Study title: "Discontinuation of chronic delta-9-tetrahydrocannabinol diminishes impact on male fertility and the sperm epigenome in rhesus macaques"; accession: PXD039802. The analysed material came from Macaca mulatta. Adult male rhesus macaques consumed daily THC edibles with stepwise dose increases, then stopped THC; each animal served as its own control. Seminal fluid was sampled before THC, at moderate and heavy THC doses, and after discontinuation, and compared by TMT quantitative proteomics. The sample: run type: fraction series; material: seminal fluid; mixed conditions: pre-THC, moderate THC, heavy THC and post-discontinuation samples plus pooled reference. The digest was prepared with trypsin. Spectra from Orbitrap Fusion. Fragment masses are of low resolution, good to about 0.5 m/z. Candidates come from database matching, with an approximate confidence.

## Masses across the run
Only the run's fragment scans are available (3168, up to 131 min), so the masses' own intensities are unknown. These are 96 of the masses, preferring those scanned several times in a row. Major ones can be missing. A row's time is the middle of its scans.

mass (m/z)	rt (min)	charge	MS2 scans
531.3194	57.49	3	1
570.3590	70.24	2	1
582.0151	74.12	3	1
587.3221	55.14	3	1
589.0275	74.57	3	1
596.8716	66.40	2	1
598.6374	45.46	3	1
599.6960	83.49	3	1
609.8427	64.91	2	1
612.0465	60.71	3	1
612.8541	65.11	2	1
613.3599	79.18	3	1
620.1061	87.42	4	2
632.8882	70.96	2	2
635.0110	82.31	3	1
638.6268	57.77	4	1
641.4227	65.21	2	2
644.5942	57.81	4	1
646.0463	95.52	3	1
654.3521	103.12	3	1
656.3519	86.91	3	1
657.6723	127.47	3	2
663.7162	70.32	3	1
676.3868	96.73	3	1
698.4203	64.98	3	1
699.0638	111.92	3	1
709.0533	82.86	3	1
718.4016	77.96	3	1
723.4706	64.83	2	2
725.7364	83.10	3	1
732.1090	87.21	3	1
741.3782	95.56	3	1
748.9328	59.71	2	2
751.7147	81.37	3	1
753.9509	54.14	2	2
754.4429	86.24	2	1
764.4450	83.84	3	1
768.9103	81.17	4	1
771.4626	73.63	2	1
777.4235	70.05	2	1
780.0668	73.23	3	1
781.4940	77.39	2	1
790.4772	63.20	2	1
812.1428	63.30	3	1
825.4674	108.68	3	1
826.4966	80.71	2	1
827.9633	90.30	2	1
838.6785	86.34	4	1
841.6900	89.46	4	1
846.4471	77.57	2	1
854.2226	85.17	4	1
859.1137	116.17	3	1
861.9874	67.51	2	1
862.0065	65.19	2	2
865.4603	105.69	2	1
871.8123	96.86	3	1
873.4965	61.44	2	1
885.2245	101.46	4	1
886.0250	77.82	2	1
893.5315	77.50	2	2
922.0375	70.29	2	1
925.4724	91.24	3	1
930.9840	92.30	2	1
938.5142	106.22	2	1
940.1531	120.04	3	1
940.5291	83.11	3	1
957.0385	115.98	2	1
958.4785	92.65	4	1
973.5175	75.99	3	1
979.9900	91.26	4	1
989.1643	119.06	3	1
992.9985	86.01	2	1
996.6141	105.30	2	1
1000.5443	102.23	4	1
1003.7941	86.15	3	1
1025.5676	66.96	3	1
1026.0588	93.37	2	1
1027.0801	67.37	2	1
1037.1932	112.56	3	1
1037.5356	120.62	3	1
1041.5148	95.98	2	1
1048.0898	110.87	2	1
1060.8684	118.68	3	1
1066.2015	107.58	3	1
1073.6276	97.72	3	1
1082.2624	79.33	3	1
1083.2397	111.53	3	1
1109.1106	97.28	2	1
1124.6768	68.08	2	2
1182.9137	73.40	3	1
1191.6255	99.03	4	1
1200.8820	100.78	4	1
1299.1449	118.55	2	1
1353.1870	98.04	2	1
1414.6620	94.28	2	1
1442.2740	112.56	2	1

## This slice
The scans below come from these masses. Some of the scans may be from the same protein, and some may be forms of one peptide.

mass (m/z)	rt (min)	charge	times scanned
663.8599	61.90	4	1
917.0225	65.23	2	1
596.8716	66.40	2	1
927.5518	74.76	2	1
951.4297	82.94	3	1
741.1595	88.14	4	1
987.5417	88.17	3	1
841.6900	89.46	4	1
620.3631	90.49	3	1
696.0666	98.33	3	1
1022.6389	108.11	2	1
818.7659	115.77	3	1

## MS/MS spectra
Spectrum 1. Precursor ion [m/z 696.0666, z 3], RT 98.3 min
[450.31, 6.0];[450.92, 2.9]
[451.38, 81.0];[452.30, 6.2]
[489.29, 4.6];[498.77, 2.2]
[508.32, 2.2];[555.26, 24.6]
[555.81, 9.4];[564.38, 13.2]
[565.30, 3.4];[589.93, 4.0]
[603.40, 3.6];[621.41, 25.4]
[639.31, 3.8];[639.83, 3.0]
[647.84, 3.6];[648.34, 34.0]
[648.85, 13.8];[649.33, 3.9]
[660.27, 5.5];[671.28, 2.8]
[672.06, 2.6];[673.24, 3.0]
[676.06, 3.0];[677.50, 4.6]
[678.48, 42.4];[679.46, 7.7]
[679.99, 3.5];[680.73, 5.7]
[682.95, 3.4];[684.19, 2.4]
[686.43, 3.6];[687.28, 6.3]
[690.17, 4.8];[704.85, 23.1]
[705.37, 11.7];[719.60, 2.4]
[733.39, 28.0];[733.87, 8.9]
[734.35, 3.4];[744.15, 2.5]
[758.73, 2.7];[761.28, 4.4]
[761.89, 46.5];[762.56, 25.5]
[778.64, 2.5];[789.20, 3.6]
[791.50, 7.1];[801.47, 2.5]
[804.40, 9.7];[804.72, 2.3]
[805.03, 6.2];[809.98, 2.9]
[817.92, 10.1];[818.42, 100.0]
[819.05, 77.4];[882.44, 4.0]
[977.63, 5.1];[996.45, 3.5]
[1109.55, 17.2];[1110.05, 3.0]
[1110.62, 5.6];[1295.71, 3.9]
Peptide: [TMTpro]-EYVGENIWLGGIK[TMTpro]
Match confidence: 0.99
Source protein: GLIPR1 like 1 (GLIPR1L1, F7BL97)
Peak assignments: 451.38 -> y1; 564.38 -> y2; 621.41 -> y3; 678.48 -> y4; 791.50 -> y5; 977.63 -> y6; 489.29 -> y6 2+; 882.44 -> b5; 996.45 -> b6; 498.77 -> b6 2+; 1109.55 -> b7; 555.26 -> b7 2+; 1295.71 -> b8; 648.34 -> b8 2+; 704.85 -> b9 2+; 733.39 -> b10 2+; 761.89 -> b11 2+; 818.42 -> b12 2+; 817.92 -> y12-H2O 2+; 452.30 -> y1 M+1; 565.30 -> y2 M+1; 679.46 -> y4 M+1

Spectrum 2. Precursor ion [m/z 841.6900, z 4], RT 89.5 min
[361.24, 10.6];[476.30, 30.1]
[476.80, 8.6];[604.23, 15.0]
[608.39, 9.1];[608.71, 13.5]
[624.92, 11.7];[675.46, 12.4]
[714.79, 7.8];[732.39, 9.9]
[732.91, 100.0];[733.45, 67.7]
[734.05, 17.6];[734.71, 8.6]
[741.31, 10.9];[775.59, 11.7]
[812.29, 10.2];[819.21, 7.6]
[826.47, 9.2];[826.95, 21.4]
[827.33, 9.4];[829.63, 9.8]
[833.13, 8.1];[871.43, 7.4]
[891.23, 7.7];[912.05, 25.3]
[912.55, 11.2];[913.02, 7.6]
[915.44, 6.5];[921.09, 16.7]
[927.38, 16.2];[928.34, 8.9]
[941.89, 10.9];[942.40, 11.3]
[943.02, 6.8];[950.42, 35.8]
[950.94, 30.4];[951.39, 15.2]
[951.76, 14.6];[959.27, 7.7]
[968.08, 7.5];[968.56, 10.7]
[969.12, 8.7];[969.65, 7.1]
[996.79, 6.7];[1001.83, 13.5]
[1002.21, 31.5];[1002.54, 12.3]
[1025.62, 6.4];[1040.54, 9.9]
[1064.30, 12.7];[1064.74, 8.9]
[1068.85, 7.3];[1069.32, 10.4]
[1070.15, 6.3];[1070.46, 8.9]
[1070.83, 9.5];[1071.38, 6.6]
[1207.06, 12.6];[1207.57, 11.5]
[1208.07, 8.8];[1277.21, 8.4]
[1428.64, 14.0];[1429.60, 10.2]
Peptide: [TMTpro]-TK[TMTpro]IPSITDPNFINNC[Carbamidomethyl]LDAHNEWR
Match confidence: 0.99
Source protein: GLIPR1 like 1 (GLIPR1L1, F7BL97)
Peak assignments: 361.24 -> y2; 604.23 -> y4; 741.31 -> y5; 812.29 -> y6; 927.38 -> y7; 1040.54 -> y8; 1428.64 -> y11; 714.79 -> y11 2+; 950.42 -> y15 2+; 1207.06 -> y20 2+; 476.30 -> b3 2+; 624.92 -> b6 2+; 675.46 -> b7 2+; 732.91 -> b8 2+; 912.05 -> b11 2+; 968.56 -> b12 2+; 1025.62 -> b13 2+; 921.09 -> b19 3+; 1002.21 -> b21 3+; 928.34 -> y7 M+1; 1429.60 -> y11 M+1

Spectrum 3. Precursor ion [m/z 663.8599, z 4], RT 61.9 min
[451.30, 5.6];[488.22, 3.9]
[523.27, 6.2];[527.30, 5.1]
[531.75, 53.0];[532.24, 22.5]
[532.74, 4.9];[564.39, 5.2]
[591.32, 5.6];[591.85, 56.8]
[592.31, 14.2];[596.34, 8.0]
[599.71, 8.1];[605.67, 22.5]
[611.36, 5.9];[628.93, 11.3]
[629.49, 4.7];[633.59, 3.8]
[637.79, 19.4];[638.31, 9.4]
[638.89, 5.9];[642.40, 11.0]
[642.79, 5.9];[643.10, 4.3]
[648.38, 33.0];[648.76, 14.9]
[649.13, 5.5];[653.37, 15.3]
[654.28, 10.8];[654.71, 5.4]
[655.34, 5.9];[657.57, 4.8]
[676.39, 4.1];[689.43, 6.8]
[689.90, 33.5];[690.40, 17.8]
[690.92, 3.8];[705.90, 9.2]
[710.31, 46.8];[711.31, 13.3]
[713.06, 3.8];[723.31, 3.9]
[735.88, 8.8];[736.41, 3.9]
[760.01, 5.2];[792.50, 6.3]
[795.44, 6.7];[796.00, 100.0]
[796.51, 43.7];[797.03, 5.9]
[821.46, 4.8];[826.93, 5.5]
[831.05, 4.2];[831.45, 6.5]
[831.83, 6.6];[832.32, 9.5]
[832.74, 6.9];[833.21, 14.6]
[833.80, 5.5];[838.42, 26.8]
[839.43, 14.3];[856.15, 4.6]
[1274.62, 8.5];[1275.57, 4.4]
Peptide: [TMTpro]-SATWK[TMTpro]PVPDSHQGPAFYR
Match confidence: 0.99
Source protein: Beta-galactosidase (GLB1L3, I0FGL5)
Peak assignments: 653.37 -> y5; 710.31 -> y6; 838.42 -> y7; 531.75 -> y9 2+; 1274.62 -> y11; 637.79 -> y11 2+; 735.88 -> y13 2+; 564.39 -> b3; 591.85 -> b5 2+; 689.90 -> b7 2+; 796.00 -> b9 2+; 648.38 -> b12 3+; 628.93 -> y11-H2O 2+; 711.31 -> y6 M+1; 1275.57 -> y11 M+1

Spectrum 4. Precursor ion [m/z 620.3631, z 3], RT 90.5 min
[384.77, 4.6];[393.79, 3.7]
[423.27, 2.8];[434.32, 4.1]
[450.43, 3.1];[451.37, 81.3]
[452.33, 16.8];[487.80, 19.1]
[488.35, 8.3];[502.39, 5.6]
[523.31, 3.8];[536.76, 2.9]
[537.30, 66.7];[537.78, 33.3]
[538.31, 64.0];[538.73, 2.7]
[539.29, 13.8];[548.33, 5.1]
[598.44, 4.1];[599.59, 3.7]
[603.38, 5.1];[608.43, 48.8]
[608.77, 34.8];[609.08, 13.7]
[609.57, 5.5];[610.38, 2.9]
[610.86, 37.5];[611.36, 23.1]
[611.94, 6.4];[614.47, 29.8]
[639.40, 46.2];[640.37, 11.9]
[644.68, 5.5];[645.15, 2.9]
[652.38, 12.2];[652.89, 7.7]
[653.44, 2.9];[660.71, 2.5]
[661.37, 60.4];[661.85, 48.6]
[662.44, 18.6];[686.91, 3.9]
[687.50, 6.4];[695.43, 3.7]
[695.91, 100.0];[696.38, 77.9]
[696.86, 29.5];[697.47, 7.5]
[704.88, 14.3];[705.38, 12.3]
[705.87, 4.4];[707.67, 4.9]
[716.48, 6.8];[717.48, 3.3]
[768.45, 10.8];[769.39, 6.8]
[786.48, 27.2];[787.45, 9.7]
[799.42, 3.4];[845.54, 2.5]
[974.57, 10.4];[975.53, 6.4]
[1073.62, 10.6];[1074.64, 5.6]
Peptide: [TMTpro]-QLGIEEVFTSK[TMTpro]
Match confidence: 0.99
Source protein: Serpin family A member 3 (SERPINA3, F6SL92)
Peak assignments: 451.37 -> y1; 639.40 -> y3; 786.48 -> y4; 603.38 -> b3; 716.48 -> b4; 845.54 -> b5; 423.27 -> b5 2+; 974.57 -> b6; 487.80 -> b6 2+; 1073.62 -> b7; 537.30 -> b7 2+; 610.86 -> b8 2+; 661.37 -> b9 2+; 768.45 -> y4-H2O; 652.38 -> b9-H2O 2+; 695.91 -> b10-H2O 2+; 704.88 -> b10 2+ or y10-H2O 2+; 614.47 -> p-H2O 3+; 452.33 -> y1 M+1; 640.37 -> y3 M+1; 717.48 -> b4 M+1; 769.39 -> y4-H2O M+1; 787.45 -> y4 M+1; 975.53 -> b6 M+1; 1074.64 -> b7 M+1

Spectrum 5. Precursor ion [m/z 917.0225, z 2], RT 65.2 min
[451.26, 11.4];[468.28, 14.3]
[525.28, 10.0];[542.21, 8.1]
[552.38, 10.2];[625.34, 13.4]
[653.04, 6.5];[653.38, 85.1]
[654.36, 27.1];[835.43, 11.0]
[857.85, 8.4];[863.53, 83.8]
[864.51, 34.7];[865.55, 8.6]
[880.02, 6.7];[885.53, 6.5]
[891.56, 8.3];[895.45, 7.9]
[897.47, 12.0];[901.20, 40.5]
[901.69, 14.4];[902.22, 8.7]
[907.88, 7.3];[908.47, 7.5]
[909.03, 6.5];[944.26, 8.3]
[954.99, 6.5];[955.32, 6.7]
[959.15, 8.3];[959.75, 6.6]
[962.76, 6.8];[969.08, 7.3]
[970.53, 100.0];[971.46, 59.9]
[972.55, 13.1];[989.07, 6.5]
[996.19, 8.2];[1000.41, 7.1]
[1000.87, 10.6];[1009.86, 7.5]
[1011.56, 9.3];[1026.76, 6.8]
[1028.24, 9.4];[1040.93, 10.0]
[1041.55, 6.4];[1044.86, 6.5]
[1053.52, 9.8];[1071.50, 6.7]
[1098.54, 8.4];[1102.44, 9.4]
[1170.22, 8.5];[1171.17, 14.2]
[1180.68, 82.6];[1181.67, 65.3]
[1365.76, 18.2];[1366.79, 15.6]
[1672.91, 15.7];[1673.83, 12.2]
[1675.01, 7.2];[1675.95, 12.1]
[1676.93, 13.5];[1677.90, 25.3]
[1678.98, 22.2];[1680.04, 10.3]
Peptide: [TMTpro]-YGQPLPGYTTK[TMTpro]
Match confidence: 0.99
Source protein: Insulin-like growth factor-binding protein 3 (IGFBP3, I0FH47)
Peak assignments: 451.26 -> y1; 552.38 -> y2; 970.53 -> y6; 1180.68 -> y8; 1365.76 -> y10; 468.28 -> b1; 525.28 -> b2; 863.53 -> b5; 1000.41 -> b7-NH3; 625.34 -> a3; 653.38 -> y3 or b3; 907.88 -> p-H2O 2+; 864.51 -> b5 M+1; 971.46 -> y6 M+1; 1181.67 -> y8 M+1; 1366.79 -> y10 M+1

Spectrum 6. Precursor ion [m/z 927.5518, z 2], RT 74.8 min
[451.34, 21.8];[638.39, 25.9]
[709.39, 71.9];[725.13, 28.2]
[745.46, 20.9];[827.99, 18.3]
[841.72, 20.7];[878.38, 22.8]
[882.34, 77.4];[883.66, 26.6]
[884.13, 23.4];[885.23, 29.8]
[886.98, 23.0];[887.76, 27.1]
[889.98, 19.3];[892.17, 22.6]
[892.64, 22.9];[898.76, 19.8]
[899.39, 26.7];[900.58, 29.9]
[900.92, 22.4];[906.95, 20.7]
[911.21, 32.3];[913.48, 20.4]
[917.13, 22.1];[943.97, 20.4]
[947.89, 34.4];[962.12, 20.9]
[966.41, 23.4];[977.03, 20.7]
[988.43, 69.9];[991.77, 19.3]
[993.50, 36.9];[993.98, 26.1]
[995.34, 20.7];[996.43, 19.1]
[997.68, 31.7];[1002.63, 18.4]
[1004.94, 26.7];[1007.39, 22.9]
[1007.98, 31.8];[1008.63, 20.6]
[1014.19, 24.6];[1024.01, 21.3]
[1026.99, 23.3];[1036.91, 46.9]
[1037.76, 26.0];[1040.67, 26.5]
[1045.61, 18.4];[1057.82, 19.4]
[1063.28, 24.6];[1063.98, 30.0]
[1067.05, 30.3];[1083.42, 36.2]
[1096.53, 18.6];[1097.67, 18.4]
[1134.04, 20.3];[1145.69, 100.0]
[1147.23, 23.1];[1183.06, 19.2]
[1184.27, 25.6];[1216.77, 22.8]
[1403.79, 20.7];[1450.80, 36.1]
Peptide: [TMTpro]-VYAAPQLQVEK[TMTpro]
Match confidence: 0.90
Source protein: Alpha-1,3-mannosyl-glycoprotein 2-beta-N-acetylglucosaminyltransferase (MGAT1, G7MUK4)
Peak assignments: 451.34 -> y1; 1145.69 -> y7; 1216.77 -> y8; 1450.80 -> y10; 638.39 -> b3; 709.39 -> b4; 1403.79 -> b10

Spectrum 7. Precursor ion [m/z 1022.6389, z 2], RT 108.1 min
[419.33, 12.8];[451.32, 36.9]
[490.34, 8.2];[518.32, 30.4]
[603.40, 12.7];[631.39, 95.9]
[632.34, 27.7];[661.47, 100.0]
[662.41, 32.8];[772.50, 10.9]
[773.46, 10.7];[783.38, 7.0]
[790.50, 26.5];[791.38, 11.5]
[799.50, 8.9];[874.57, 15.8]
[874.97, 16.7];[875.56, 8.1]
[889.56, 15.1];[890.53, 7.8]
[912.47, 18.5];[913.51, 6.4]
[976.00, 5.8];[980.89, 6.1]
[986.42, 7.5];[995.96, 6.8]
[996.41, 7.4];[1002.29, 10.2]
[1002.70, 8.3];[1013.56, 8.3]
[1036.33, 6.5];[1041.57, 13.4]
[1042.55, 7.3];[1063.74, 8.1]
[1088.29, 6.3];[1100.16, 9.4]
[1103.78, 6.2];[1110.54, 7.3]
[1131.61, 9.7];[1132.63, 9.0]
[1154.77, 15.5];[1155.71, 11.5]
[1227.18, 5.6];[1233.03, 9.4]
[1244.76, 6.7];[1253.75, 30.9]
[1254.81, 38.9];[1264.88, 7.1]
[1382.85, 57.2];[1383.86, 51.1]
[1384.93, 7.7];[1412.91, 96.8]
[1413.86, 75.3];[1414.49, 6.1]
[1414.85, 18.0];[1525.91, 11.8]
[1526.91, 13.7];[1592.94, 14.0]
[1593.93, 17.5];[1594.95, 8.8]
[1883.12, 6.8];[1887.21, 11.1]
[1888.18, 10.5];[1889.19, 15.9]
Peptide: [TMTpro]-NVIPALELVEPIK[TMTpro] via the M+1 peak
Match confidence: 0.99
Source protein: Prosaposin (EGK_19750, G7N278)
Peak assignments: 451.32 -> y1; 661.47 -> y3; 790.50 -> y4; 889.56 -> y5; 1002.70 -> y6; 1131.61 -> y7; 1244.76 -> y8; 1412.91 -> y10; 1525.91 -> y11; 419.33 -> b1; 518.32 -> b2; 631.39 -> b3; 799.50 -> b5; 912.47 -> b6; 1041.57 -> b7; 1154.77 -> b8; 1253.75 -> b9; 1382.85 -> b10; 1592.94 -> b12; 772.50 -> y4-H2O; 490.34 -> a2; 603.40 -> a3; 632.34 -> b3 M+1; 662.41 -> y3 M+1; 791.38 -> y4 M+1; 890.53 -> y5 M+1; 913.51 -> b6 M+1; 1042.55 -> b7 M+1; 1155.71 -> b8 M+1; 1383.86 -> b10 M+1; 1413.86 -> y10 M+1; 1526.91 -> y11 M+1

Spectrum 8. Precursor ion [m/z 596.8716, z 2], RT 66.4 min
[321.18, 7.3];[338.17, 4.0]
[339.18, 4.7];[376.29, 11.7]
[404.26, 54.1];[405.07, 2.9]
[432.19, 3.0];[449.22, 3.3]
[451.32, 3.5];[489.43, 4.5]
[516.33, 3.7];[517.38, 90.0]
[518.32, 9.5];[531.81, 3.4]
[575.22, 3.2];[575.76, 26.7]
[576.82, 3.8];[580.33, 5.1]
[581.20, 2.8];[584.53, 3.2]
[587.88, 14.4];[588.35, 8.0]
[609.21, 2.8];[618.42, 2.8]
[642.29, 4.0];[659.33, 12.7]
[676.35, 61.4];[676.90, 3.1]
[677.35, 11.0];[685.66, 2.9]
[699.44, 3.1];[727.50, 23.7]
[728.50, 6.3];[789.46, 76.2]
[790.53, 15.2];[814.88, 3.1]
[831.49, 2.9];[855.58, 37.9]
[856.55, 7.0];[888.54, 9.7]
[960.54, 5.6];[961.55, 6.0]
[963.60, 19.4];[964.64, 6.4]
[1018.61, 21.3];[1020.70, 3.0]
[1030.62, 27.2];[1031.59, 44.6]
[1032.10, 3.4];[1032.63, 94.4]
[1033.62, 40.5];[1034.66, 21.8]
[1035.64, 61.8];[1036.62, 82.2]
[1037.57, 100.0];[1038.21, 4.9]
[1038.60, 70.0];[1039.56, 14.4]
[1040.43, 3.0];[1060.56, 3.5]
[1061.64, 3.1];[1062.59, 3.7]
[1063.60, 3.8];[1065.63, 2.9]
Peptide: [TMTpro]-VIPLQYR
Match confidence: 0.98
Source protein: Beta-galactosidase (GLB1L3, I0FGL5)
Peak assignments: 338.17 -> y2; 676.35 -> y5; 789.46 -> y6; 404.26 -> b1; 517.38 -> b2; 727.50 -> b4; 855.58 -> b5; 1018.61 -> b6; 321.18 -> y2-NH3; 449.22 -> y3-NH3; 659.33 -> y5-NH3; 376.29 -> a1; 489.43 -> a2; 587.88 -> p-H2O 2+; 405.07 -> b1 M+1; 518.32 -> b2 M+1; 728.50 -> b4 M+1; 790.53 -> y6 M+1; 856.55 -> b5 M+1

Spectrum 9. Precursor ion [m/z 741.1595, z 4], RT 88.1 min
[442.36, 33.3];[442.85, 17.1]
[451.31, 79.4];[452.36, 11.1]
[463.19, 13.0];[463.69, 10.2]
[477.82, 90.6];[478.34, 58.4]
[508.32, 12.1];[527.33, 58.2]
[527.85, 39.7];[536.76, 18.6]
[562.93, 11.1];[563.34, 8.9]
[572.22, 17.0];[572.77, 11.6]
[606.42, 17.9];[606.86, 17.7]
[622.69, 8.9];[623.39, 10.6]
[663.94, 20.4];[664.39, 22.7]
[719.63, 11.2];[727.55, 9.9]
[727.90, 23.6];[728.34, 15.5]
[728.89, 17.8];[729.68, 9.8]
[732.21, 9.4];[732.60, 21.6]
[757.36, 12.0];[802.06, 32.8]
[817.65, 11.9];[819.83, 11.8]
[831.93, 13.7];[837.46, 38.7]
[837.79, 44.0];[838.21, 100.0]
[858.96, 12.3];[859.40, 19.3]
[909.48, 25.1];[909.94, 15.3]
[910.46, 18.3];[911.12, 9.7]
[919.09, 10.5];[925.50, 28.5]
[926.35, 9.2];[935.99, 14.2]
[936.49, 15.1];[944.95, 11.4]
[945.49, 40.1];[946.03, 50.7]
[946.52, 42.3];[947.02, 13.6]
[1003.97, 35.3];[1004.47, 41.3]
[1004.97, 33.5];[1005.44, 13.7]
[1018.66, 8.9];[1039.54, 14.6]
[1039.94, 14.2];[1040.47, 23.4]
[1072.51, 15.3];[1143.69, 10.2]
Peptide: [TMTpro]-LYGSEAFATDFQDSAVAK[TMTpro]K[TMTpro] via the M+1 peak
Match confidence: 0.98
Source protein: Serpin family A member 3 (SERPINA3, F6SL92)
Peak assignments: 451.31 -> y1; 442.36 -> y2 2+; 477.82 -> y3 2+; 527.33 -> y4 2+; 858.96 -> y10 2+; 909.48 -> y11 2+; 944.95 -> y12 2+; 1018.66 -> y13 2+; 925.50 -> b6; 1072.51 -> b7; 1143.69 -> b8; 919.09 -> b14 2+; 1004.47 -> b16 2+; 1039.54 -> b17 2+; 452.36 -> y1 M+1; 926.35 -> b6 M+1

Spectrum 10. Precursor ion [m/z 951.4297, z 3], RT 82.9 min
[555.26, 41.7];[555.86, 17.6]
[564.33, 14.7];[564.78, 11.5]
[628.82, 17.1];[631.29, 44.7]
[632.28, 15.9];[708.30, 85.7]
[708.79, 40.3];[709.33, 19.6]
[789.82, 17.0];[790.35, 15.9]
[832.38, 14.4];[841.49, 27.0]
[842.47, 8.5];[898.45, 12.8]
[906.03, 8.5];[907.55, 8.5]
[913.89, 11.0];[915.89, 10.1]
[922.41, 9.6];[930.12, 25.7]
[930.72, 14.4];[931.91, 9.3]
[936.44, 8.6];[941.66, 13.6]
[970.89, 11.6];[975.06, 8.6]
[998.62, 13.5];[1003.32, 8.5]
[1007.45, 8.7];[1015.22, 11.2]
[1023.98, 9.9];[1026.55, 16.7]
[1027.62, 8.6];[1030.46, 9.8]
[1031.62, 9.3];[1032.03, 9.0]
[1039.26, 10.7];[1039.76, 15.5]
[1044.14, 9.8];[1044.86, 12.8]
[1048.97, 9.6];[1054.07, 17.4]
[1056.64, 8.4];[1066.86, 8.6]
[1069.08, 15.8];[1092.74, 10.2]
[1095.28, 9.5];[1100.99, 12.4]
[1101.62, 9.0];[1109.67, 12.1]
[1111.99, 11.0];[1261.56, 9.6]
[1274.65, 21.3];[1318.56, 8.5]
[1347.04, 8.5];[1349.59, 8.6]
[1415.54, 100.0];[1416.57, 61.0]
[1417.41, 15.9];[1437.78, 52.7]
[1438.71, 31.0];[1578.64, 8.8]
Peptide: [TMTpro]-YYPLGQTFYPGPGC[Carbamidomethyl]DSLC[Carbamidomethyl]HC[Carbamidomethyl]R
Match confidence: 0.99
Source protein: VWFD domain-containing protein (F7GIC0)
Peak assignments: 632.28 -> y4; 832.38 -> y6; 1261.56 -> y10; 1318.56 -> y11; 1415.54 -> y12; 708.30 -> y12 2+; 1578.64 -> y13; 789.82 -> y13 2+; 913.89 -> y15 2+; 841.49 -> b4; 898.45 -> b5; 1026.55 -> b6; 1274.65 -> b8; 1437.78 -> b9; 631.29 -> y10 2+ or b2; 842.47 -> b4 M+1; 1027.62 -> b6 M+1; 1416.57 -> y12 M+1; 1438.71 -> b9 M+1

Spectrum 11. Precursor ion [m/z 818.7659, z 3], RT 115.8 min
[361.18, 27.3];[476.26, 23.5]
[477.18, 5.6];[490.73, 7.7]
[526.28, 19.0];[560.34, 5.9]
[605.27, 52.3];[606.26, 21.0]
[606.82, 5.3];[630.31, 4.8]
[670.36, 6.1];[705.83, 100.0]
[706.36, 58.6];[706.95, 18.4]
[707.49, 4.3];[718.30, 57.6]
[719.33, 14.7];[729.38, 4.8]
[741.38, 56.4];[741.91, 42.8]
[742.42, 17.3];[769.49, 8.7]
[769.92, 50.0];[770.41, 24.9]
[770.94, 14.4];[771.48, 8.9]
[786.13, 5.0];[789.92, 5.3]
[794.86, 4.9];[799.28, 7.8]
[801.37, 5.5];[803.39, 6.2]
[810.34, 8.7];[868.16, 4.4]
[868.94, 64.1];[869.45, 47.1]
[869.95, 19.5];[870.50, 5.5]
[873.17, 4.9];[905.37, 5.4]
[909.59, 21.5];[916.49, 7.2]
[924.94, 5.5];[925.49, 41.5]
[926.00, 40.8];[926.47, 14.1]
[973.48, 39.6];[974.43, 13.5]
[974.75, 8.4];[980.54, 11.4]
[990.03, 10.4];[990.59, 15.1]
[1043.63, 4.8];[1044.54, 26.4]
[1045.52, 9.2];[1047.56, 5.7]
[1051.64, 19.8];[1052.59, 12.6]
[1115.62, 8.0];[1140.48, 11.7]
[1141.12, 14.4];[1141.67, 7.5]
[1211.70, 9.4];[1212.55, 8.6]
Peptide: [TMTpro]-ALASYVAAC[Carbamidomethyl]QAAGVVIEDWR
Match confidence: 0.99
Source protein: VWFD domain-containing protein (F7GIC0)
Peak assignments: 361.18 -> y2; 476.26 -> y3; 605.27 -> y4; 718.30 -> y5; 916.49 -> y7; 973.48 -> y8; 1044.54 -> y9; 1115.62 -> y10; 560.34 -> b3; 909.59 -> b6; 980.54 -> b7; 1051.64 -> b8; 526.28 -> b8 2+; 1211.70 -> b9; 670.36 -> b10 2+; 705.83 -> b11 2+; 741.38 -> b12 2+; 769.92 -> b13 2+; 868.94 -> b15 2+; 925.49 -> b16 2+; 990.03 -> b17 2+; 1047.56 -> b18 2+; 1140.48 -> b19 2+; 810.34 -> b5 or b14-H2O 2+; 477.18 -> y3 M+1; 606.26 -> y4 M+1; 719.33 -> y5 M+1; 974.43 -> y8 M+1; 1045.52 -> y9 M+1; 1052.59 -> b8 M+1; 1212.55 -> b9 M+1

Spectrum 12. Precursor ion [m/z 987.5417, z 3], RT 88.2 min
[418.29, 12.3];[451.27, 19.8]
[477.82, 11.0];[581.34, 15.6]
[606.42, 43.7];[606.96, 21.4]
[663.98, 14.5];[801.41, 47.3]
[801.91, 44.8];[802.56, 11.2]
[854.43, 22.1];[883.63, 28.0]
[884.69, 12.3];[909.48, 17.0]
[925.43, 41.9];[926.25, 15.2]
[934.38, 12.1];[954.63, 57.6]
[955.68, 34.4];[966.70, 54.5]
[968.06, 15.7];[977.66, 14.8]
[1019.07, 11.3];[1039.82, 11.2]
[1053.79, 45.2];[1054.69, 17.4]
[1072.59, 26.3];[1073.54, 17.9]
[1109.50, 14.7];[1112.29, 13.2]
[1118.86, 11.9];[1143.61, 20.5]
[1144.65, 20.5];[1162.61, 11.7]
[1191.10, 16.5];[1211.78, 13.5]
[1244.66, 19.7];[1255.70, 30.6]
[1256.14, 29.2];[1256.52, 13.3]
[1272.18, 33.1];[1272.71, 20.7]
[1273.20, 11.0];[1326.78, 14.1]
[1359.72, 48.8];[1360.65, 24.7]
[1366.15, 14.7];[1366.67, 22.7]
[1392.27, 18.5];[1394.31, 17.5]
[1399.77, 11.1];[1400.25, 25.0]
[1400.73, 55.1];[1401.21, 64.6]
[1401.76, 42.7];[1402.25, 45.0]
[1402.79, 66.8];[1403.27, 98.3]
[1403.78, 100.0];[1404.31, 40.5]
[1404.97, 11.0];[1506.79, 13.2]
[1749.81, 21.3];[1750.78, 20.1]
Peptide: [TMTpro]-LYGSEAFATDFQDSAVAK[TMTpro]K[TMTpro]
Match confidence: 0.99
Source protein: Serpin family A member 3 (SERPINA3, F6SL92)
Peak assignments: 451.27 -> y1; 883.63 -> y2; 954.63 -> y3; 477.82 -> y3 2+; 1053.79 -> y4; 1211.78 -> y6; 606.42 -> y6 2+; 1326.78 -> y7; 663.98 -> y7 2+; 801.41 -> y9 2+; 909.48 -> y11 2+; 1019.07 -> y13 2+; 1118.86 -> y15 2+; 1162.61 -> y16 2+; 1191.10 -> y17 2+; 1272.18 -> y18 2+; 418.29 -> b1; 581.34 -> b2; 854.43 -> b5; 925.43 -> b6; 1072.59 -> b7; 1143.61 -> b8; 1244.66 -> b9; 1359.72 -> b10; 1506.79 -> b11; 1749.81 -> b13; 1039.82 -> b17 2+; 1255.70 -> b18 2+; 884.69 -> y2 M+1; 926.25 -> b6 M+1; 955.68 -> y3 M+1; 1054.69 -> y4 M+1; 1073.54 -> b7 M+1; 1360.65 -> b10 M+1; 1750.78 -> b13 M+1

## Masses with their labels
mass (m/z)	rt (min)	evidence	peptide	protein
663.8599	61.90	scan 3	[TMTpro]-SATWK[TMTpro]PVPDSHQGPAFYR	GLB1L3
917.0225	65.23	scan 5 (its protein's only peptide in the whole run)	[TMTpro]-YGQPLPGYTTK[TMTpro]	IGFBP3 (rests on one peptide)
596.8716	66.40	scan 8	[TMTpro]-VIPLQYR	GLB1L3
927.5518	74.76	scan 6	[TMTpro]-VYAAPQLQVEK[TMTpro]	MGAT1
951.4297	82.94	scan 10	[TMTpro]-YYPLGQTFYPGPGC[Carbamidomethyl]DSLC[Carbamidomethyl]HC[Carbamidomethyl]R	VWFD domain-containing protein (F7GIC0)
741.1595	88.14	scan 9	[TMTpro]-LYGSEAFATDFQDSAVAK[TMTpro]K[TMTpro] via the M+1 peak	SERPINA3
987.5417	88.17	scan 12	[TMTpro]-LYGSEAFATDFQDSAVAK[TMTpro]K[TMTpro]	SERPINA3
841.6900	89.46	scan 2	[TMTpro]-TK[TMTpro]IPSITDPNFINNC[Carbamidomethyl]LDAHNEWR	GLIPR1L1
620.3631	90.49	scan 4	[TMTpro]-QLGIEEVFTSK[TMTpro]	SERPINA3
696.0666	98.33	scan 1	[TMTpro]-EYVGENIWLGGIK[TMTpro]	GLIPR1L1
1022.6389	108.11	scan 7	[TMTpro]-NVIPALELVEPIK[TMTpro] via the M+1 peak	Prosaposin (G7N278)
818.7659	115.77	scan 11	[TMTpro]-ALASYVAAC[Carbamidomethyl]QAAGVVIEDWR	VWFD domain-containing protein (F7GIC0)

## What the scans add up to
- Scans 1 and 2: 2 peptides of GLIPR1 like 1 (GLIPR1L1, F7BL97). These scans cover residues 21-43 and 92-104 of its 240 residues.
- Scans 3 and 8: 2 peptides of Beta-galactosidase (GLB1L3, I0FGL5). These scans cover residues 208-214 and 559-576 of its 653 residues.
- Scans 4, 9 and 12: 2 peptides of Serpin family A member 3 (SERPINA3, F6SL92). These scans cover residues 160-178 and 330-340 of its 423 residues.
- Scans 10 and 11: 2 peptides of VWFD domain-containing protein (F7GIC0). These scans cover residues 78-98 and 791-810 of its 1667 residues.